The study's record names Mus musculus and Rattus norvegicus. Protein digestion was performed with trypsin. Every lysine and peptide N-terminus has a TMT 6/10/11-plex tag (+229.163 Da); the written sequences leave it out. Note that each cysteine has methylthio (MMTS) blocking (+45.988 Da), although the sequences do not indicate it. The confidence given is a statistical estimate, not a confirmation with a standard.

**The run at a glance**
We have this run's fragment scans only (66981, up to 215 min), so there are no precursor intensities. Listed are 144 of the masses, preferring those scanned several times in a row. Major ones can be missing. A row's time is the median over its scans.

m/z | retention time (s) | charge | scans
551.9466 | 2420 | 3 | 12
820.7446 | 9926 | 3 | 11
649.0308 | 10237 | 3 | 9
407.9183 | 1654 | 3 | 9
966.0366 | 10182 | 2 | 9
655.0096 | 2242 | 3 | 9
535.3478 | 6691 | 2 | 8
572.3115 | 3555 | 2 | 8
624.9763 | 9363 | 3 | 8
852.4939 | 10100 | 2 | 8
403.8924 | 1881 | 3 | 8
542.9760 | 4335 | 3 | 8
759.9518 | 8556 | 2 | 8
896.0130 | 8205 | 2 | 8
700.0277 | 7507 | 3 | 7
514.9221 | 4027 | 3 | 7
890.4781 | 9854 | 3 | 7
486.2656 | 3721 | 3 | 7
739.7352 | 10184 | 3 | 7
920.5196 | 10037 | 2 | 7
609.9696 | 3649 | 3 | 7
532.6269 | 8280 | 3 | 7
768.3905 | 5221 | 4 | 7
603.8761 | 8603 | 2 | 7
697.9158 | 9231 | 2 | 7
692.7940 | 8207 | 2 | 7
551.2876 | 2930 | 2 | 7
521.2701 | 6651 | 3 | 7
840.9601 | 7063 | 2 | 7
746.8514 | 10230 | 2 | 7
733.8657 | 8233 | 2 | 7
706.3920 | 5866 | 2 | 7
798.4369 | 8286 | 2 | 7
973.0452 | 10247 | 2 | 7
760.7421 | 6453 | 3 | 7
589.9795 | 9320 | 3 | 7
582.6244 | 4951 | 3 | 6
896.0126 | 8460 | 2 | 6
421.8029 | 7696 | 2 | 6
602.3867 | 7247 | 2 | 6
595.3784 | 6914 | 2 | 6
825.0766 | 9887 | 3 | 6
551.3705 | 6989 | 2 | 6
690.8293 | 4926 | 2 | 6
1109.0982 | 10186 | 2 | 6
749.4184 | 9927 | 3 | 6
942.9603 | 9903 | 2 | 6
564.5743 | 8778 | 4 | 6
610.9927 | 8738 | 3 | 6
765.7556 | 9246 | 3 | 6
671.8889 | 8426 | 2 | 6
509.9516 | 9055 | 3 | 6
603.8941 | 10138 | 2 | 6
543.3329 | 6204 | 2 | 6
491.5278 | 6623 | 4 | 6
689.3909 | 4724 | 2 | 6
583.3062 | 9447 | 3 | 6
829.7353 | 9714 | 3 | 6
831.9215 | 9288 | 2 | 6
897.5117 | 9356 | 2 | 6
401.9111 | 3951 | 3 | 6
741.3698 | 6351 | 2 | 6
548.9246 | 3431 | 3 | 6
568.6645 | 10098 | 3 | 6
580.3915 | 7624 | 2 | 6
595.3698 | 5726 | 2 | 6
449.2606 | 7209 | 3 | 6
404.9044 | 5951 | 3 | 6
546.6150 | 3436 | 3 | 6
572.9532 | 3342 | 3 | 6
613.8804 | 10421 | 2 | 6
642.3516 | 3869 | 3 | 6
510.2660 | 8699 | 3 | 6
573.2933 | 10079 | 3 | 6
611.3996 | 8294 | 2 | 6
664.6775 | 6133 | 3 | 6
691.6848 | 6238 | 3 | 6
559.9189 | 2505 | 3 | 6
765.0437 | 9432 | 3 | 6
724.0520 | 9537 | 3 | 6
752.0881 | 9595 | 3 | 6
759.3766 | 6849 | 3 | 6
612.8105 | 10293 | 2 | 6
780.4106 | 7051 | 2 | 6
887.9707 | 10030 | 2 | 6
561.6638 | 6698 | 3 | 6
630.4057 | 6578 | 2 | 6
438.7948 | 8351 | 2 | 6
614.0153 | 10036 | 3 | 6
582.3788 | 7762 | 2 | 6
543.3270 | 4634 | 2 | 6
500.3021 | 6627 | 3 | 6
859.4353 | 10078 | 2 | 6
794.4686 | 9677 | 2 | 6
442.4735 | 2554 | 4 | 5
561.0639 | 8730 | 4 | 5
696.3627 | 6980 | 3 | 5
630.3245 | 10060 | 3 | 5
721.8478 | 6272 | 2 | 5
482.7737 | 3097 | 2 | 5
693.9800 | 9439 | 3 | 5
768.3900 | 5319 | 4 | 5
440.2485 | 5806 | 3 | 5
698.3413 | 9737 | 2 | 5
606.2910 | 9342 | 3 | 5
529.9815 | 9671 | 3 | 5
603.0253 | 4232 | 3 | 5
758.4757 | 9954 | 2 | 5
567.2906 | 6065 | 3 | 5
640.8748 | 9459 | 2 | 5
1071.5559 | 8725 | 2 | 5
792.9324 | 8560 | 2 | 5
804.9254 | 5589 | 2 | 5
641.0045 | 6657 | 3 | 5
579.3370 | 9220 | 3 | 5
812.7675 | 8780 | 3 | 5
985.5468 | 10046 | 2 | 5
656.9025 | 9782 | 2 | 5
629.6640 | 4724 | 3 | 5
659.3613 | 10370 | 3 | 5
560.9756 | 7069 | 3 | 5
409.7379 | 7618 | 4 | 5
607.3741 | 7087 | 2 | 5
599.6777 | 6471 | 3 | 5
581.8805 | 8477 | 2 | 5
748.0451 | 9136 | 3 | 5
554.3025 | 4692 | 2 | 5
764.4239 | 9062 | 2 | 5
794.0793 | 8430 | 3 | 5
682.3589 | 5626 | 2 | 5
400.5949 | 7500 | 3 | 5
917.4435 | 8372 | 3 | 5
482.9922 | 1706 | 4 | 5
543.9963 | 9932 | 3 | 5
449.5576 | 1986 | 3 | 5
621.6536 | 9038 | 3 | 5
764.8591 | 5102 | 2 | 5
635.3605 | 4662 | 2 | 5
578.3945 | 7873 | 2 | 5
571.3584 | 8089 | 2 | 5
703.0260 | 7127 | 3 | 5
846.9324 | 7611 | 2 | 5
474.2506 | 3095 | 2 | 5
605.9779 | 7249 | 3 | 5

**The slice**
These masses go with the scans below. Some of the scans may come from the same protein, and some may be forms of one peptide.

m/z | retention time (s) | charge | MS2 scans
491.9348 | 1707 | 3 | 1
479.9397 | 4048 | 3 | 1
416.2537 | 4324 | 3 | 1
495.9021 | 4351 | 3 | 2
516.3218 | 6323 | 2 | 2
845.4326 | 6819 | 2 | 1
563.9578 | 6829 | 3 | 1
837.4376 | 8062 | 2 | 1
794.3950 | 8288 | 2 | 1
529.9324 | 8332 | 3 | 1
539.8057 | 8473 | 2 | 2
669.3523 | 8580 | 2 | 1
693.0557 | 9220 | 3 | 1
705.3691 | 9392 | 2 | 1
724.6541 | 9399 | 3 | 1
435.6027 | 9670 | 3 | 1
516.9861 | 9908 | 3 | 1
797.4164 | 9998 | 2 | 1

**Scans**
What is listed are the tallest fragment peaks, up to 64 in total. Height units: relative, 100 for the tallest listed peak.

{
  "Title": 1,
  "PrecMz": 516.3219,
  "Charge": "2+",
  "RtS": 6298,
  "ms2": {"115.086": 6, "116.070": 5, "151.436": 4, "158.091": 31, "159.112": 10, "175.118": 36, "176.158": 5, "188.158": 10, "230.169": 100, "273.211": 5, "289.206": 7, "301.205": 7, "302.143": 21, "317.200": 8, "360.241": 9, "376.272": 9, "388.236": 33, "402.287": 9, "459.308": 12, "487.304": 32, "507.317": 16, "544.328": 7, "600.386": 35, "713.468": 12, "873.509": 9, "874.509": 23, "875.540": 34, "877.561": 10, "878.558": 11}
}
Ions assigned:
  175.118 y(1) +R
  301.205 b(1) +A
  388.236 b(2) +S
  487.304 b(3) +V
  600.386 b(4) +L
  713.468 b(5) +L
  158.091 y(1)-NH3
  302.143 y(3)-NH3
  273.211 a(1)
  360.241 a(2)
  459.308 a(3)
  507.317 prec-H2O^2
  230.169 tag ion
ID: ASVLLGSR (85%)
Protein: Nuclear pore complex protein Nup93 (Nup93, Q66HC5, Rattus norvegicus)

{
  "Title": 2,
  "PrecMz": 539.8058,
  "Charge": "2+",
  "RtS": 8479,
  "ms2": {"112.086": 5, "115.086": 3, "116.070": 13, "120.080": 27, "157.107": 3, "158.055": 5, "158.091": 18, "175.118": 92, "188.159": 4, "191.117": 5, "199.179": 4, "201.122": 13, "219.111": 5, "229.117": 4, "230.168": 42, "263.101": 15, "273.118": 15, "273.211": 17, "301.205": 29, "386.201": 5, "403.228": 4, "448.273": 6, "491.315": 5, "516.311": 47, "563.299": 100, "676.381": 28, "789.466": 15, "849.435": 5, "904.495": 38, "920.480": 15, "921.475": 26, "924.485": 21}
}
Ions assigned:
  175.118 y(1) +R
  403.228 y(3) +ID
  516.311 y(4) +I
  301.205 b(1) +A
  448.273 b(2) +F
  563.299 b(3) +D
  676.381 b(4) +I
  789.466 b(5) +I
  904.495 b(6) +D
  157.107 y(1)-H2O
  158.091 y(1)-NH3
  273.118 y(2)-NH3
  386.201 y(3)-NH3
  273.211 a(1)
  201.122 DI-CO internal
  229.117 DI internal
  263.101 FD internal
  112.086 Imm-R-NH3
  120.080 Imm-F
  230.168 tag ion
ID: AFDIIDR (99%)
Protein: Nuclear pore complex protein Nup93 (Nup93, Q66HC5, Rattus norvegicus)

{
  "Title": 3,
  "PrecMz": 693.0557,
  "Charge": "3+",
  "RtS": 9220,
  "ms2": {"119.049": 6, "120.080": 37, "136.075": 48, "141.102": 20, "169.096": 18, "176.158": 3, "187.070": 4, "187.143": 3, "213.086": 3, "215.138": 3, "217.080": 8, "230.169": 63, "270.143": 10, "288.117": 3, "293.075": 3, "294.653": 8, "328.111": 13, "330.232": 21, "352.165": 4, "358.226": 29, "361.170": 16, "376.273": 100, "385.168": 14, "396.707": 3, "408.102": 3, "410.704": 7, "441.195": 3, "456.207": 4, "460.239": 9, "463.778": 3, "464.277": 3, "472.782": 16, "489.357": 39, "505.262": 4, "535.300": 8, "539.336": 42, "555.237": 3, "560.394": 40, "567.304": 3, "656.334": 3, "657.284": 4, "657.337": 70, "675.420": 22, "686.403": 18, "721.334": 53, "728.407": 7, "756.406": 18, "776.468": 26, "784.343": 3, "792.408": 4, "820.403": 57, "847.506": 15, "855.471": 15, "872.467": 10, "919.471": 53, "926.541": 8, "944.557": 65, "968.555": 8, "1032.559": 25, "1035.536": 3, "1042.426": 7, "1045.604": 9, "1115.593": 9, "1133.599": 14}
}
Ions assigned:
  376.273 y(1) +K
  489.357 y(2) +L
  560.394 y(3) +A
  675.420 y(4) +D
  776.468 y(5) +T
  847.506 y(6) +A
  944.557 y(7) +P
  472.782 y(7)^2
  1045.604 y(8) +T
  358.226 b(1) +Q
  505.262 b(2) +M(ox)
  721.334 b(4) +TD
  820.403 b(5) +V
  919.471 b(6) +V
  1032.559 b(7) +L
  1133.599 b(8) +T
  926.541 y(7)-H2O
  463.778 y(7)-H2O^2
  657.337 b(4)-CH4SO
  756.406 b(5)-CH4SO
  855.471 b(6)-CH4SO
  968.555 b(7)-CH4SO
  1115.593 b(8)-H2O
  330.232 a(1)
  792.408 a(5)
  141.102 PA-CO internal
  169.096 PA internal
  187.070 DA internal
  187.143 LT-CO internal
  215.138 LT internal
  217.080 TD internal
  270.143 TPA internal
  288.117 ATD internal
  385.168 PATD internal
  456.207 PATDA internal
  230.169 tag ion
  464.277 y(7)-H2O^2 13C
ID: QM(ox)TDVVLTPATDALK (99%)
Protein: Nuclear pore complex protein Nup93 (Nup93, Q66HC5, Rattus norvegicus)

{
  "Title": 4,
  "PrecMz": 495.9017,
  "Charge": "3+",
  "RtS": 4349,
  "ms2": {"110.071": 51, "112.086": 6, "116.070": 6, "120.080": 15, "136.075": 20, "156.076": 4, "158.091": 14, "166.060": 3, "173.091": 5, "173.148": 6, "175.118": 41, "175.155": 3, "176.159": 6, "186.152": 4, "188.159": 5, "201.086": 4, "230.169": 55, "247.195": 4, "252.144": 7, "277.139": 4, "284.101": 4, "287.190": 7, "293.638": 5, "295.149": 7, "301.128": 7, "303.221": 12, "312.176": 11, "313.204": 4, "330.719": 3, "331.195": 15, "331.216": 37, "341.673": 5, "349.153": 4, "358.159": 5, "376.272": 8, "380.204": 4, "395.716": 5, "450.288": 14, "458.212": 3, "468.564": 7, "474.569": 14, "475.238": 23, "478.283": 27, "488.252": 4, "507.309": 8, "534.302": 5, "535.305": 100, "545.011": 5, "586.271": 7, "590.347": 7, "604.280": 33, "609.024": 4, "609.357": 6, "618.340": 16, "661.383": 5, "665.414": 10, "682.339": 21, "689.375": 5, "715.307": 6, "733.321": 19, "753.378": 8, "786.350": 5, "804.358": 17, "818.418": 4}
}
Ions assigned:
  175.118 y(1) +R
  312.176 y(2) +H
  475.238 y(3) +Y
  604.280 y(4) +E
  733.321 y(5) +E
  804.358 y(6) +A
  331.216 b(1) +T
  478.283 b(2) +F
  535.305 b(3) +G
  682.339 b(4) +M(ox)
  753.378 b(5) +A
  158.091 y(1)-NH3
  295.149 y(2)-NH3
  458.212 y(3)-NH3
  586.271 y(4)-H2O
  293.638 y(4)-H2O^2
  715.307 y(5)-H2O
  358.159 y(5)-H2O^2
  786.350 y(6)-H2O
  618.340 b(4)-CH4SO
  689.375 b(5)-CH4SO
  818.418 b(6)-CH4SO
  303.221 a(1)
  450.288 a(2)
  507.309 a(3)
  474.569 prec-CH4SO^3
  173.091 AE-CO internal
  201.086 AE internal
  301.128 YH internal
  110.071 Imm-H
  112.086 Imm-R-NH3
  120.080 Imm-F
  136.075 Imm-Y
  230.169 tag ion
ID: TFGM(ox)AEEYHR (99%)
Protein: Nuclear pore complex protein Nup93 (Nup93, Q66HC5, Rattus norvegicus)

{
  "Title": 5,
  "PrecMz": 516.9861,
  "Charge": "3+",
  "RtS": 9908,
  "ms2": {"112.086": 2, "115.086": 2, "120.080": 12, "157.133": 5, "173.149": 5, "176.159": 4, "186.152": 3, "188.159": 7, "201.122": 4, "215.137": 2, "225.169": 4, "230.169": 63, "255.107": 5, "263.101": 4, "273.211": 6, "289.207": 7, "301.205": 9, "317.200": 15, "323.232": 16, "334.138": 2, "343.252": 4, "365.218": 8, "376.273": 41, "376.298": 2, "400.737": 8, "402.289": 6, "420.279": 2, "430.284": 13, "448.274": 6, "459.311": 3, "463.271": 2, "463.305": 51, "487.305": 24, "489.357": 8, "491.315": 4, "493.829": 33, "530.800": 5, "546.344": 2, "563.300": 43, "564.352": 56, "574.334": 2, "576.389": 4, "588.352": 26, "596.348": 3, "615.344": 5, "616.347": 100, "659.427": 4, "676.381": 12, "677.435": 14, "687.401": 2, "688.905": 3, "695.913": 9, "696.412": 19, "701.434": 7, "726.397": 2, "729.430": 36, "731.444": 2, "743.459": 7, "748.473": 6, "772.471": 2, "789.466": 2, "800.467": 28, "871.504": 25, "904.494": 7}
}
Relative to scan 2, this peptide measures about 470.34 Da heavier. Recurring here: that scan's b(1), b(2), b(3), b(4), b(5) and b(6).
Ions assigned:
  376.273 y(1) +K
  489.357 y(2) +L
  323.232 y(3)^2 +R
  493.829 y(6)^2 +IID
  301.205 b(1) +A
  448.274 b(2) +F
  563.300 b(3) +D
  676.381 b(4) +I
  789.466 b(5) +I
  904.494 b(6) +D
  530.800 b(7)^2 +R
  743.459 y(4)-NH3
  273.211 a(1)
  420.279 a(2)
  112.086 Imm-R-NH3
  120.080 Imm-F
  230.169 tag ion
ID: AFDIIDRLK (99%)
Protein: Nuclear pore complex protein Nup93 (Nup93, Q66HC5, Rattus norvegicus)
Probably mixed in: SLGEIAALTSK (3+), giving b(2) 430.284, y(2) 463.305, b(3) 487.305, y(3) 564.352, b(4) 616.347, y(4) 677.435, b(5) 729.430, y(5) 748.473, b(6) 800.467, b(7) 871.504

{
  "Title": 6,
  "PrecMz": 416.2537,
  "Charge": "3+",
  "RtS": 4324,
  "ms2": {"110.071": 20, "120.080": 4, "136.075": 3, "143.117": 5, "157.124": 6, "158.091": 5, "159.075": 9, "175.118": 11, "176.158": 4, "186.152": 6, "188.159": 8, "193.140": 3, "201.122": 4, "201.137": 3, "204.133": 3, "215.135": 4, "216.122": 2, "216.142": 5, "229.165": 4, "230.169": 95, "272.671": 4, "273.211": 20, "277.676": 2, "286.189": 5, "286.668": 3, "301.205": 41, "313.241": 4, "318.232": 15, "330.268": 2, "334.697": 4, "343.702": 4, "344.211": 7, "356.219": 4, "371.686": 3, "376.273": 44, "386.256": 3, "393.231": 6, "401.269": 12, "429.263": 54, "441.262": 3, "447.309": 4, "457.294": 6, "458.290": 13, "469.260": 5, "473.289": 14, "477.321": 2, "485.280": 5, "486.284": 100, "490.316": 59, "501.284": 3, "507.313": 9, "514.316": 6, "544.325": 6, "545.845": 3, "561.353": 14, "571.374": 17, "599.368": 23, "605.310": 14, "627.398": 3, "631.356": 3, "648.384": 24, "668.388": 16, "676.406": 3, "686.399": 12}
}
Ions assigned:
  376.273 y(1) +K
  490.316 y(2) +N
  561.353 y(3) +A
  648.384 y(4) +S
  301.205 b(1) +A
  429.263 b(2) +Q
  486.284 b(3) +G
  599.368 b(4) +I
  686.399 b(5) +S
  473.289 y(2)-NH3
  544.325 y(3)-NH3
  631.356 y(4)-NH3
  469.260 b(3)-NH3
  668.388 b(5)-H2O
  273.211 a(1)
  401.269 a(2)
  458.290 a(3)
  571.374 a(4)
  159.075 SA internal
  201.122 IS internal
  230.169 tag ion
ID: AQGISANK (99%)
Protein: Nuclear pore complex protein Nup93 (Nup93, Q66HC5, Rattus norvegicus)

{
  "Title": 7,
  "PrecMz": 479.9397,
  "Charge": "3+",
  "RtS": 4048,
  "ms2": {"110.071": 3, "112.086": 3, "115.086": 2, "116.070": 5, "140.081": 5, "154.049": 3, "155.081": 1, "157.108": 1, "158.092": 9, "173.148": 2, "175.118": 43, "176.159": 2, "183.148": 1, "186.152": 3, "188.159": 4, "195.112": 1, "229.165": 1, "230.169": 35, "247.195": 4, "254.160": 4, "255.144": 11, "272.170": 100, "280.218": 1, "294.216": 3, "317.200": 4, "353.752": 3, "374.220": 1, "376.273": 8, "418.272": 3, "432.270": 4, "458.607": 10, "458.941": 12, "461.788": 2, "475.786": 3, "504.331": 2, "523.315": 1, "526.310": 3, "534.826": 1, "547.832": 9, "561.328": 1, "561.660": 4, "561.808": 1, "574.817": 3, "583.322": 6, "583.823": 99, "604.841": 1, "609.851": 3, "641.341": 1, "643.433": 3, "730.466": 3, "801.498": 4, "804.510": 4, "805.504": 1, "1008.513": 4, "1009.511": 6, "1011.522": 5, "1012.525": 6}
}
Ions assigned:
  175.118 y(1) +R
  272.170 y(2) +P
  294.216 b(1)^2 +K
  432.270 b(3)^2 +FE
  475.786 b(4)^2 +S
  526.310 b(5)^2 +T
  583.823 b(6)^2 +D
  157.108 y(1)-H2O
  158.092 y(1)-NH3
  254.160 y(2)-H2O
  255.144 y(2)-NH3
  574.817 b(6)-H2O^2
  112.086 Imm-R-NH3
  230.169 tag ion
ID: KFESTDPR (99%)
Protein: Nuclear pore complex protein Nup93 (Nup93, Q66HC5, Rattus norvegicus)

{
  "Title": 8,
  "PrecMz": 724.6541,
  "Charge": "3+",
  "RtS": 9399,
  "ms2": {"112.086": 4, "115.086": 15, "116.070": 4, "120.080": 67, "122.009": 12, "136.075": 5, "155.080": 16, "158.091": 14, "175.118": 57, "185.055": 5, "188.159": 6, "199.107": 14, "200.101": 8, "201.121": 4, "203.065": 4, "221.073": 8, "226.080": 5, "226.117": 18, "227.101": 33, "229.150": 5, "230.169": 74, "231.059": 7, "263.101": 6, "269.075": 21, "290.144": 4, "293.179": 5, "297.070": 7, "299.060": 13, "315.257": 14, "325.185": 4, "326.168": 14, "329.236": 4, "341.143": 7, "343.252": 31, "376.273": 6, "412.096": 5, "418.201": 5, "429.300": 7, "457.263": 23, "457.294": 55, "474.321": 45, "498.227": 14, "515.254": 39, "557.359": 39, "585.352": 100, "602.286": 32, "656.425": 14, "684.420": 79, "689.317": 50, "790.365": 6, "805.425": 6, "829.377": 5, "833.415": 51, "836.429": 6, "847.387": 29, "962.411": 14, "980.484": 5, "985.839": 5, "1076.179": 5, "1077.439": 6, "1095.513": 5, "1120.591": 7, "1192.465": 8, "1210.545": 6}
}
Ions assigned:
  175.118 y(1) +R
  290.144 y(2) +D
  418.201 y(3) +Q
  515.254 y(4) +P
  602.286 y(5) +S
  689.317 y(6) +S
  790.365 y(7) +T
  847.387 y(8) +G
  962.411 y(9) +D
  1077.439 y(10) +D
  1192.465 y(11) +D
  343.252 b(1) +L
  457.294 b(2) +N
  585.352 b(3) +Q
  684.420 b(4) +V
  833.415 b(5) +C
  980.484 b(6) +F
  1095.513 b(7) +D
  1210.545 b(8) +D
  158.091 y(1)-NH3
  498.227 y(4)-NH3
  829.377 y(8)-H2O
  315.257 a(1)
  429.300 a(2)
  557.359 a(3)
  656.425 a(4)
  805.425 a(5)
  203.065 DD-CO internal
  226.117 PQ internal
  231.059 DD internal
  263.101 FD internal
  269.075 CF-CO internal
  297.070 CF internal
  341.143 PQD internal
  412.096 CFD internal
  112.086 Imm-R-NH3
  120.080 Imm-F
  230.169 tag ion
ID: LNQVCFDDDGTSSPQDR (99%)
Protein: Nuclear pore complex protein Nup93 (Nup93, Q66HC5, Rattus norvegicus)

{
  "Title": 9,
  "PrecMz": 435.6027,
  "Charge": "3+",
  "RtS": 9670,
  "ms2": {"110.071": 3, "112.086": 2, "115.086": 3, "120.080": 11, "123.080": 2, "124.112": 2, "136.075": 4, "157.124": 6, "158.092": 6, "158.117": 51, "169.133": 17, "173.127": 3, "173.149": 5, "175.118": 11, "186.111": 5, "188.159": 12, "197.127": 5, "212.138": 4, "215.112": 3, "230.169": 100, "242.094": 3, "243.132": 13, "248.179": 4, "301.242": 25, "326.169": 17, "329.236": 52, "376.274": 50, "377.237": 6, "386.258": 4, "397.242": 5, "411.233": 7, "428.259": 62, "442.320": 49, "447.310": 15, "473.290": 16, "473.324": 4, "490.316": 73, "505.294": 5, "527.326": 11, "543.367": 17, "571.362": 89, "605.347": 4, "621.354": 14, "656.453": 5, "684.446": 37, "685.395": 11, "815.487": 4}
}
Ions assigned:
  376.274 y(1) +K
  490.316 y(2) +N
  621.354 y(3) +M
  329.236 b(1) +V
  442.320 b(2) +L
  571.362 b(3) +E
  684.446 b(4) +L
  815.487 b(5) +M
  473.290 y(2)-NH3
  301.242 a(1)
  543.367 a(3)
  656.453 a(4)
  243.132 LE internal
  230.169 tag ion
ID: VLELMNK (99%)
Protein: Nuclear pore complex protein Nup93 (Nup93, Q66HC5, Rattus norvegicus)

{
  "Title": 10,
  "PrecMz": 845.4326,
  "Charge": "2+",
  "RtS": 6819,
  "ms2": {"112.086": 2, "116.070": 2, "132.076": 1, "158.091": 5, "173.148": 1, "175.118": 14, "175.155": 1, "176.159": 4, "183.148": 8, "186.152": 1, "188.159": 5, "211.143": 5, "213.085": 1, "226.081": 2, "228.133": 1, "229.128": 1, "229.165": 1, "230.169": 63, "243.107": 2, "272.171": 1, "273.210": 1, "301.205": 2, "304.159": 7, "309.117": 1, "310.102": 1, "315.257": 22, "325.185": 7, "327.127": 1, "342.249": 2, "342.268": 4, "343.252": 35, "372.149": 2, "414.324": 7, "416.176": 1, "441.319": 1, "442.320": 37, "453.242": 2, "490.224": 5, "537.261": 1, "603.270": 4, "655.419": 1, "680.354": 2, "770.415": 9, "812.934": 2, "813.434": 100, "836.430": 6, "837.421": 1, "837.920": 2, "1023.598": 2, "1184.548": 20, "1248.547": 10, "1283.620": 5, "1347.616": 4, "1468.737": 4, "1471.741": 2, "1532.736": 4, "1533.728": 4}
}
Ions assigned:
  175.118 y(1) +R
  304.159 y(2) +E
  1248.547 y(10)
  1347.616 y(11) +V
  343.252 b(1) +L
  442.320 b(2) +V
  1023.598 b(7)
  158.091 y(1)-NH3
  416.176 y(3)-NH3
  603.270 y(5)-CH4SO
  1184.548 y(10)-CH4SO
  1283.620 y(11)-CH4SO
  315.257 a(1)
  414.324 a(2)
  813.434 prec-CH4SO^2
  836.430 prec-H2O^2
  325.185 PLN internal
  372.149 NQE internal
  453.242 PLNQ internal
  112.086 Imm-R-NH3
  230.169 tag ion
ID: LVPLNQESM(ox)EER (90%)
Protein: Nuclear pore complex protein Nup93 (Nup93, Q66HC5, Rattus norvegicus)

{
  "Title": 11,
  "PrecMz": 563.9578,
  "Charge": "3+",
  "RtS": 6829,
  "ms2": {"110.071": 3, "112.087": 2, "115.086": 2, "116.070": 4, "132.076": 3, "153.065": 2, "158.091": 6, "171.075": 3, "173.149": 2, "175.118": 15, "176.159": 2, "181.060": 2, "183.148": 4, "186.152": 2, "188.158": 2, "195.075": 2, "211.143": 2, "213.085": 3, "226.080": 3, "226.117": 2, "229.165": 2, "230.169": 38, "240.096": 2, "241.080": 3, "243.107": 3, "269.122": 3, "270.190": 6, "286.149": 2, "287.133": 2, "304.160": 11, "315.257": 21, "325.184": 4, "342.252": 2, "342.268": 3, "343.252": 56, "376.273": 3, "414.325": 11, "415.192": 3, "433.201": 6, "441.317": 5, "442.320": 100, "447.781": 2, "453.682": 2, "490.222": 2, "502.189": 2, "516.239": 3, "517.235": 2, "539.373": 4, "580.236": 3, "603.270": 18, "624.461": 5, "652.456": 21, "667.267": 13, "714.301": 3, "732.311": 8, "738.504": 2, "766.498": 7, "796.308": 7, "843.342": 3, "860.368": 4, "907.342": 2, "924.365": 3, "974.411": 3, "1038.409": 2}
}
The same neutral mass as scan 10, at another charge and at about the same time. Shared peaks include that scan's b(1), b(2), y(1) and y(2).
Ions assigned:
  175.118 y(1) +R
  304.160 y(2) +E
  433.201 y(3) +E
  580.236 y(4) +M(ox)
  667.267 y(5) +S
  796.308 y(6) +E
  924.365 y(7) +Q
  1038.409 y(8) +N
  343.252 b(1) +L
  442.320 b(2) +V
  539.373 b(3) +P
  652.456 b(4) +L
  766.498 b(5) +N
  158.091 y(1)-NH3
  286.149 y(2)-H2O
  287.133 y(2)-NH3
  415.192 y(3)-H2O
  516.239 y(4)-CH4SO
  603.270 y(5)-CH4SO
  732.311 y(6)-CH4SO
  860.368 y(7)-CH4SO
  907.342 y(7)-NH3
  453.682 y(7)-H2O^2
  974.411 y(8)-CH4SO
  315.257 a(1)
  414.325 a(2)
  624.461 a(4)
  738.504 a(5)
  183.148 PL-CO internal
  211.143 PL internal
  243.107 NQ internal
  325.184 PLN internal
  112.087 Imm-R-NH3
  230.169 tag ion
ID: LVPLNQESM(ox)EER (99%)
Protein: Nuclear pore complex protein Nup93 (Nup93, Q66HC5, Rattus norvegicus)

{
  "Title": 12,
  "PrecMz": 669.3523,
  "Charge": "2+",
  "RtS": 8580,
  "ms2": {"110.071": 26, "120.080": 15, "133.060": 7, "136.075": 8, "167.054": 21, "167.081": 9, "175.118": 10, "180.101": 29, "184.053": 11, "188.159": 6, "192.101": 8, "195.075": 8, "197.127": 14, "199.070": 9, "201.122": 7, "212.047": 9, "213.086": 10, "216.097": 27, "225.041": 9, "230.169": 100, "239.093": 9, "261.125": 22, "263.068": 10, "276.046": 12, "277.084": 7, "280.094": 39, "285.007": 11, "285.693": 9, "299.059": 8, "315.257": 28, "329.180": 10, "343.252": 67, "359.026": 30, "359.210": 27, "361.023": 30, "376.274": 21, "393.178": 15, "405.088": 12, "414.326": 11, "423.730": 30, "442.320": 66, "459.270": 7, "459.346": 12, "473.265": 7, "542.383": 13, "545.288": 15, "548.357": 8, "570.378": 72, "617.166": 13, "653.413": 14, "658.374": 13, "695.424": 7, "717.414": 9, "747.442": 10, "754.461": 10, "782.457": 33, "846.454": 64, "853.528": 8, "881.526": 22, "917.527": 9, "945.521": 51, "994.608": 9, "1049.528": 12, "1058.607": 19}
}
Ions assigned:
  133.060 y(1) +N
  280.094 y(2) +M(ox)
  393.178 y(3) +L
  343.252 b(1) +L
  442.320 b(2) +V
  570.378 b(3) +Q
  717.414 b(4) +M(ox)
  846.454 b(5) +E
  945.521 b(6) +V
  1058.607 b(7) +L
  216.097 y(2)-CH4SO
  263.068 y(2)-NH3
  329.180 y(3)-CH4SO
  653.413 b(4)-CH4SO
  782.457 b(5)-CH4SO
  881.526 b(6)-CH4SO
  994.608 b(7)-CH4SO
  315.257 a(1)
  414.326 a(2)
  542.383 a(3)
  917.527 a(6)
  230.169 tag ion
ID: LVQM(ox)EVLM(ox)N (99%)
Protein: Nuclear pore complex protein Nup93 (Nup93, Q66HC5, Rattus norvegicus)

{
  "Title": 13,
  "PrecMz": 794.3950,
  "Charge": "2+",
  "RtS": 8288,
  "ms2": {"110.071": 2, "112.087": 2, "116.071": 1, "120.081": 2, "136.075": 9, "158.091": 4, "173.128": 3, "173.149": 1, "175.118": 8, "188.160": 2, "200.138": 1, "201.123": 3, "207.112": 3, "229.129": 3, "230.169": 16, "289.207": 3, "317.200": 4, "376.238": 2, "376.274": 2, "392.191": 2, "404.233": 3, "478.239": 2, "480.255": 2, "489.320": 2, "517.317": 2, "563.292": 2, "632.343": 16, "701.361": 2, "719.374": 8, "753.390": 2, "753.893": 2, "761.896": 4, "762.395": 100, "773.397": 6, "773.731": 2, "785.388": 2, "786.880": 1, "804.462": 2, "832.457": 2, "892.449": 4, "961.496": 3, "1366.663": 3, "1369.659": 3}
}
Ions assigned:
  175.118 y(1) +R
  480.255 y(4) +AYA
  317.200 b(1) +S
  404.233 b(2) +S
  517.317 b(3) +L
  632.343 b(4) +D
  719.374 b(5) +S
  832.457 b(6) +I
  961.496 b(7) +E
  158.091 y(1)-NH3
  229.129 y(2)-NH3
  392.191 y(3)-NH3
  563.292 y(5)-CH4SO
  892.449 y(8)-CH4SO
  701.361 b(5)-H2O
  289.207 a(1)
  376.238 a(2)
  489.320 a(3)
  804.462 a(6)
  762.395 prec-CH4SO^2
  785.388 prec-H2O^2
  112.087 Imm-R-NH3
  136.075 Imm-Y
  230.169 tag ion
ID: SSLDSIEM(ox)AYAR (99%)
Protein: Nuclear pore complex protein Nup93 (Nup93, Q66HC5, Rattus norvegicus)

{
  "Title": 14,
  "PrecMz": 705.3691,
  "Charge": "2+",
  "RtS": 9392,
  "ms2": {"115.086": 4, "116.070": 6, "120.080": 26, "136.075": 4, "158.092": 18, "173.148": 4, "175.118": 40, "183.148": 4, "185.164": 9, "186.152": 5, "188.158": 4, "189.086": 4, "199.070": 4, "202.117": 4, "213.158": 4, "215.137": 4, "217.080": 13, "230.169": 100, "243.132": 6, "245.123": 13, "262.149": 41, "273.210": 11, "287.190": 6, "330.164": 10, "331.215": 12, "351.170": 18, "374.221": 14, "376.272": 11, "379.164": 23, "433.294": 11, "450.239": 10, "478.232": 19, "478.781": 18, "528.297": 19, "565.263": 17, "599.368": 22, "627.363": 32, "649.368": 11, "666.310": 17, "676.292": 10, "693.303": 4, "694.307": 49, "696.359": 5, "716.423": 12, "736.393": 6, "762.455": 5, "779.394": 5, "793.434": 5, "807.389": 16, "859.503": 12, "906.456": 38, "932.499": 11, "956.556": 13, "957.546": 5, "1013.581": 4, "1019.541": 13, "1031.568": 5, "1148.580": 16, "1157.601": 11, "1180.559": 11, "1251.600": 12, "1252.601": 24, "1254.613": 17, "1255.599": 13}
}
Ions assigned:
  175.118 y(1) +R
  262.149 y(2) +S
  716.423 y(6)
  932.499 y(8) +SE
  1031.568 y(9) +V
  379.164 b(1) +C
  478.232 b(2) +V
  565.263 b(3) +S
  694.307 b(4) +E
  807.389 b(5) +L
  906.456 b(6) +V
  1019.541 b(7) +I
  1148.580 b(8) +E
  158.092 y(1)-NH3
  245.123 y(2)-NH3
  676.292 b(4)-H2O
  351.170 a(1)
  450.239 a(2)
  666.310 a(4)
  779.394 a(5)
  696.359 prec-H2O^2
  185.164 LV-CO internal
  189.086 SE-CO internal
  199.070 SE-H2O internal
  213.158 LV internal
  215.137 EL-CO internal
  217.080 SE internal
  243.132 EL internal
  330.164 SEL internal
  230.169 tag ion
ID: CVSELVIESR (99%)
Protein: Nuclear pore complex protein Nup93 (Nup93, Q66HC5, Rattus norvegicus)

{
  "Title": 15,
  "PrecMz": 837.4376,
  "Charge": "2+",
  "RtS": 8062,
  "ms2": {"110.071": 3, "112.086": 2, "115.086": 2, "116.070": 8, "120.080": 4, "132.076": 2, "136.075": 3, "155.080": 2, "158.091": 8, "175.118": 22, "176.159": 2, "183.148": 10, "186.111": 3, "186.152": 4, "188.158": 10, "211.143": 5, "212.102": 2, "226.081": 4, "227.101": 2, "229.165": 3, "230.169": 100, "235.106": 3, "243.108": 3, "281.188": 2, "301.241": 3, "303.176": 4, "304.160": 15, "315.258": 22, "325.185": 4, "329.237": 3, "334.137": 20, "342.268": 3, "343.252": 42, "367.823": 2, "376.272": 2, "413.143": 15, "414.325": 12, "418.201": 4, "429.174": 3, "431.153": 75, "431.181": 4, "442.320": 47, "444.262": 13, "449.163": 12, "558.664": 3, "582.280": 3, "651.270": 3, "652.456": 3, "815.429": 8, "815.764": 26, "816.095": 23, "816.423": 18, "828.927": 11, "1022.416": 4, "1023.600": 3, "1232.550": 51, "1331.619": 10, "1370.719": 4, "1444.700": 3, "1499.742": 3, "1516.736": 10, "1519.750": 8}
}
Against scan 10, the neutral mass is about 15.99 Da lighter. Recurring here: that scan's b(1), b(2), b(7), y(1) and y(2). Moved by the same mass: that scan's y(10) to 1232.550, y(11) to 1331.619.
Ions assigned:
  175.118 y(1) +R
  304.160 y(2) +E
  651.270 y(5) +SME
  1022.416 y(8) +NQE
  1232.550 y(10) +PL
  1331.619 y(11) +V
  343.252 b(1) +L
  442.320 b(2) +V
  652.456 b(4) +PL
  1023.600 b(7) +NQE
  1370.719 b(10) +SME
  1499.742 b(11) +E
  158.091 y(1)-NH3
  315.258 a(1)
  414.325 a(2)
  828.927 prec-NH3^2
  325.185 PLN internal
  112.086 Imm-R-NH3
  230.169 tag ion
ID: LVPLNQESMEER (99%)
Protein: Nuclear pore complex protein Nup93 (Nup93, Q66HC5, Rattus norvegicus)

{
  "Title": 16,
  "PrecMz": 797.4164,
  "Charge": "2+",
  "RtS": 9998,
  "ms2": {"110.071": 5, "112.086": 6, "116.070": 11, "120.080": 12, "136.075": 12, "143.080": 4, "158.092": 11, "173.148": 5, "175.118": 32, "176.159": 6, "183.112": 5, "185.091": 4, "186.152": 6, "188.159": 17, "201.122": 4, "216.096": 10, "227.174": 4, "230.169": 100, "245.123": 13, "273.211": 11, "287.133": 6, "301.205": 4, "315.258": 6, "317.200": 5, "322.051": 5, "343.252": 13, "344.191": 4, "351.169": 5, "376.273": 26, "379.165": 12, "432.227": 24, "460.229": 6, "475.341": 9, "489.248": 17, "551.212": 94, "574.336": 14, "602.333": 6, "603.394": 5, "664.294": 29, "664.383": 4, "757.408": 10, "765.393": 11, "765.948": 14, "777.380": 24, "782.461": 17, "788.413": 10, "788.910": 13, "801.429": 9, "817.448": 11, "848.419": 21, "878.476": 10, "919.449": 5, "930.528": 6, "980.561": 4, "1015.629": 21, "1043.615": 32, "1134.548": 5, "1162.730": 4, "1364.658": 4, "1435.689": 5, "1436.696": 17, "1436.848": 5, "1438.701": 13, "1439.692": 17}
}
Ions assigned:
  175.118 y(1) +R
  817.448 y(8)
  930.528 y(9) +L
  1043.615 y(10) +L
  379.165 b(1) +C
  551.212 b(3) +GD
  664.294 b(4) +L
  777.380 b(5) +L
  848.419 b(6) +A
  919.449 b(7) +A
  1134.548 b(9) +SQ
  158.092 y(1)-NH3
  245.123 y(2)-NH3
  344.191 y(3)-NH3
  351.169 a(1)
  788.413 prec-H2O^2
  287.133 ASQ internal
  112.086 Imm-R-NH3
  230.169 tag ion
  788.910 prec-H2O^2 13C
ID: CGDLLAASQVVSR (99%)
Protein: Nuclear pore complex protein Nup93 (Nup93, Q66HC5, Rattus norvegicus)
Probably mixed in: SDGIYIINLK (2+), giving y(1) 376.273, b(2) 432.227, b(3) 489.248, b(4) 602.333, b(5) 765.393, b(6) 878.476, y(8) 1162.730

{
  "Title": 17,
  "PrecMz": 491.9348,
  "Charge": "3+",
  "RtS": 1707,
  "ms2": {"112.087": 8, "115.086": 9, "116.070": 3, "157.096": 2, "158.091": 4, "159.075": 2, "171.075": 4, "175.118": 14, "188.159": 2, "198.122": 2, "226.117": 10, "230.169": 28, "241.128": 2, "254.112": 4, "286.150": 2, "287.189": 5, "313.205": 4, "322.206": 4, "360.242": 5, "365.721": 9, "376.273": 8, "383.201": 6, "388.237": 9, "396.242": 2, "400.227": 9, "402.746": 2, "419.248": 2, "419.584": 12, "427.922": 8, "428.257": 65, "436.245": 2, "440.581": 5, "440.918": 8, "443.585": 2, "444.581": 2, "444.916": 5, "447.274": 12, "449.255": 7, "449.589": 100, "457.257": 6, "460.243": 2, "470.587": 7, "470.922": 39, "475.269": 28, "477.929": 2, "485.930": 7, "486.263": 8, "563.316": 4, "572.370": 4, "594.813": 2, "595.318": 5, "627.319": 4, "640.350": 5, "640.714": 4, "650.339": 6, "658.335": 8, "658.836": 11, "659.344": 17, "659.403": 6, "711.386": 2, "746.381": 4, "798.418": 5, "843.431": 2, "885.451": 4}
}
Ions assigned:
  175.118 y(1) +R
  400.227 y(3) +PQ
  287.189 b(1) +G
  388.237 b(2) +T
  475.269 b(3) +S
  659.344 b(5) +PS
  746.381 b(6) +S
  650.339 b(11)^2
  158.091 y(1)-NH3
  286.150 y(2)-NH3
  383.201 y(3)-NH3
  640.350 y(5)-NH3
  711.386 y(6)-NH3
  798.418 y(7)-NH3
  885.451 y(8)-NH3
  457.257 b(3)-H2O
  360.242 a(2)
  447.274 a(3)
  485.930 prec-H2O^3
  486.263 prec-NH3^3
  112.087 Imm-R-NH3
  230.169 tag ion
ID: GTSPSSATRPQR (99%)
Protein: Nuclear pore complex protein Nup93 (Nup93, Q66HC5, Rattus norvegicus)

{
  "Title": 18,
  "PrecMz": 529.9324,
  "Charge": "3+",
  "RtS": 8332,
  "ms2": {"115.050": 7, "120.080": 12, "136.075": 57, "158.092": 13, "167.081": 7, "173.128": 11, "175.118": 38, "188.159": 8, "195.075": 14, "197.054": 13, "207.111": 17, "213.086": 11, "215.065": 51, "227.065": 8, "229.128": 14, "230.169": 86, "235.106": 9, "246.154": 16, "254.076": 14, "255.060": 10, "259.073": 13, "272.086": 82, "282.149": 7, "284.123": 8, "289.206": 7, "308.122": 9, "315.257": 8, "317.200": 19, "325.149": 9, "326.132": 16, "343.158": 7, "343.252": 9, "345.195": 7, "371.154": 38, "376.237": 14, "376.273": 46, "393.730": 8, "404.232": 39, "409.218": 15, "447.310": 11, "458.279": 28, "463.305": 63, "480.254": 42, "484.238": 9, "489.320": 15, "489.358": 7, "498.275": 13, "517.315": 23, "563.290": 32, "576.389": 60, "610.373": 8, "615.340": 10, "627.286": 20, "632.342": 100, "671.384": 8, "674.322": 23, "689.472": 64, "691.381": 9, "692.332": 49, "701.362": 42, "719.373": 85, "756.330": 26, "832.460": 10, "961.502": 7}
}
Same neutral mass as scan 13, in a different charge state. Shared peaks include scan 13's b(2), b(3), b(4), b(5), b(6), b(7), y(1) and y(4).
Ions assigned:
  175.118 y(1) +R
  246.154 y(2) +A
  409.218 y(3) +Y
  480.254 y(4) +A
  627.286 y(5) +M(ox)
  756.330 y(6) +E
  317.200 b(1) +S
  404.232 b(2) +S
  517.315 b(3) +L
  632.342 b(4) +D
  719.373 b(5) +S
  832.460 b(6) +I
  961.502 b(7) +E
  158.092 y(1)-NH3
  229.128 y(2)-NH3
  563.290 y(5)-CH4SO
  692.332 y(6)-CH4SO
  701.362 b(5)-H2O
  289.206 a(1)
  376.237 a(2)
  489.320 a(3)
  691.381 a(5)
  136.075 Imm-Y
  230.169 tag ion
ID: SSLDSIEM(ox)AYAR (99%)
Protein: Nuclear pore complex protein Nup93 (Nup93, Q66HC5, Rattus norvegicus)

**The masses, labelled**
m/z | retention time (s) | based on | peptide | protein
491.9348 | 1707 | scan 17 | GTSPSSATRPQR | Nup93
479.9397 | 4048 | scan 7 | KFESTDPR | Nup93
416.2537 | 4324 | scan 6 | AQGISANK | Nup93
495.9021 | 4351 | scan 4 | TFGM(ox)AEEYHR | Nup93
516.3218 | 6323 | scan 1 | ASVLLGSR | Nup93
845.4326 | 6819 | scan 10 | LVPLNQESM(ox)EER | Nup93
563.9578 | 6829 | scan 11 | LVPLNQESM(ox)EER | Nup93
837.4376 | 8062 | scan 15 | LVPLNQESMEER | Nup93
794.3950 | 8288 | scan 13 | SSLDSIEM(ox)AYAR | Nup93
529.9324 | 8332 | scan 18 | SSLDSIEM(ox)AYAR | Nup93
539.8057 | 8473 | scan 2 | AFDIIDR | Nup93
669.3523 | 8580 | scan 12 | LVQM(ox)EVLM(ox)N | Nup93
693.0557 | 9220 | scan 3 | QM(ox)TDVVLTPATDALK | Nup93
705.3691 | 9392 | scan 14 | CVSELVIESR | Nup93
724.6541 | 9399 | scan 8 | LNQVCFDDDGTSSPQDR | Nup93
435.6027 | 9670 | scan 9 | VLELMNK | Nup93
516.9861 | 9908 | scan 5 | AFDIIDRLK | Nup93
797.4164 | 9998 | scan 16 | CGDLLAASQVVSR | Nup93

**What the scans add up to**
- Scans 1, 2, 3, 4, 5, 6, 7, 8, 9, 10, 11, 12, 13, 14, 15, 16, 17 and 18: 15 peptides of Nuclear pore complex protein Nup93 (Nup93, Q66HC5, Rattus norvegicus). These scans cover residues 60-67, 121-130, 176-187, 229-243, 328-340, 418-434, 538-545, 569-578, 638-644, 676-683, 710-730, 765-776 and 811-819 of its 819 residues.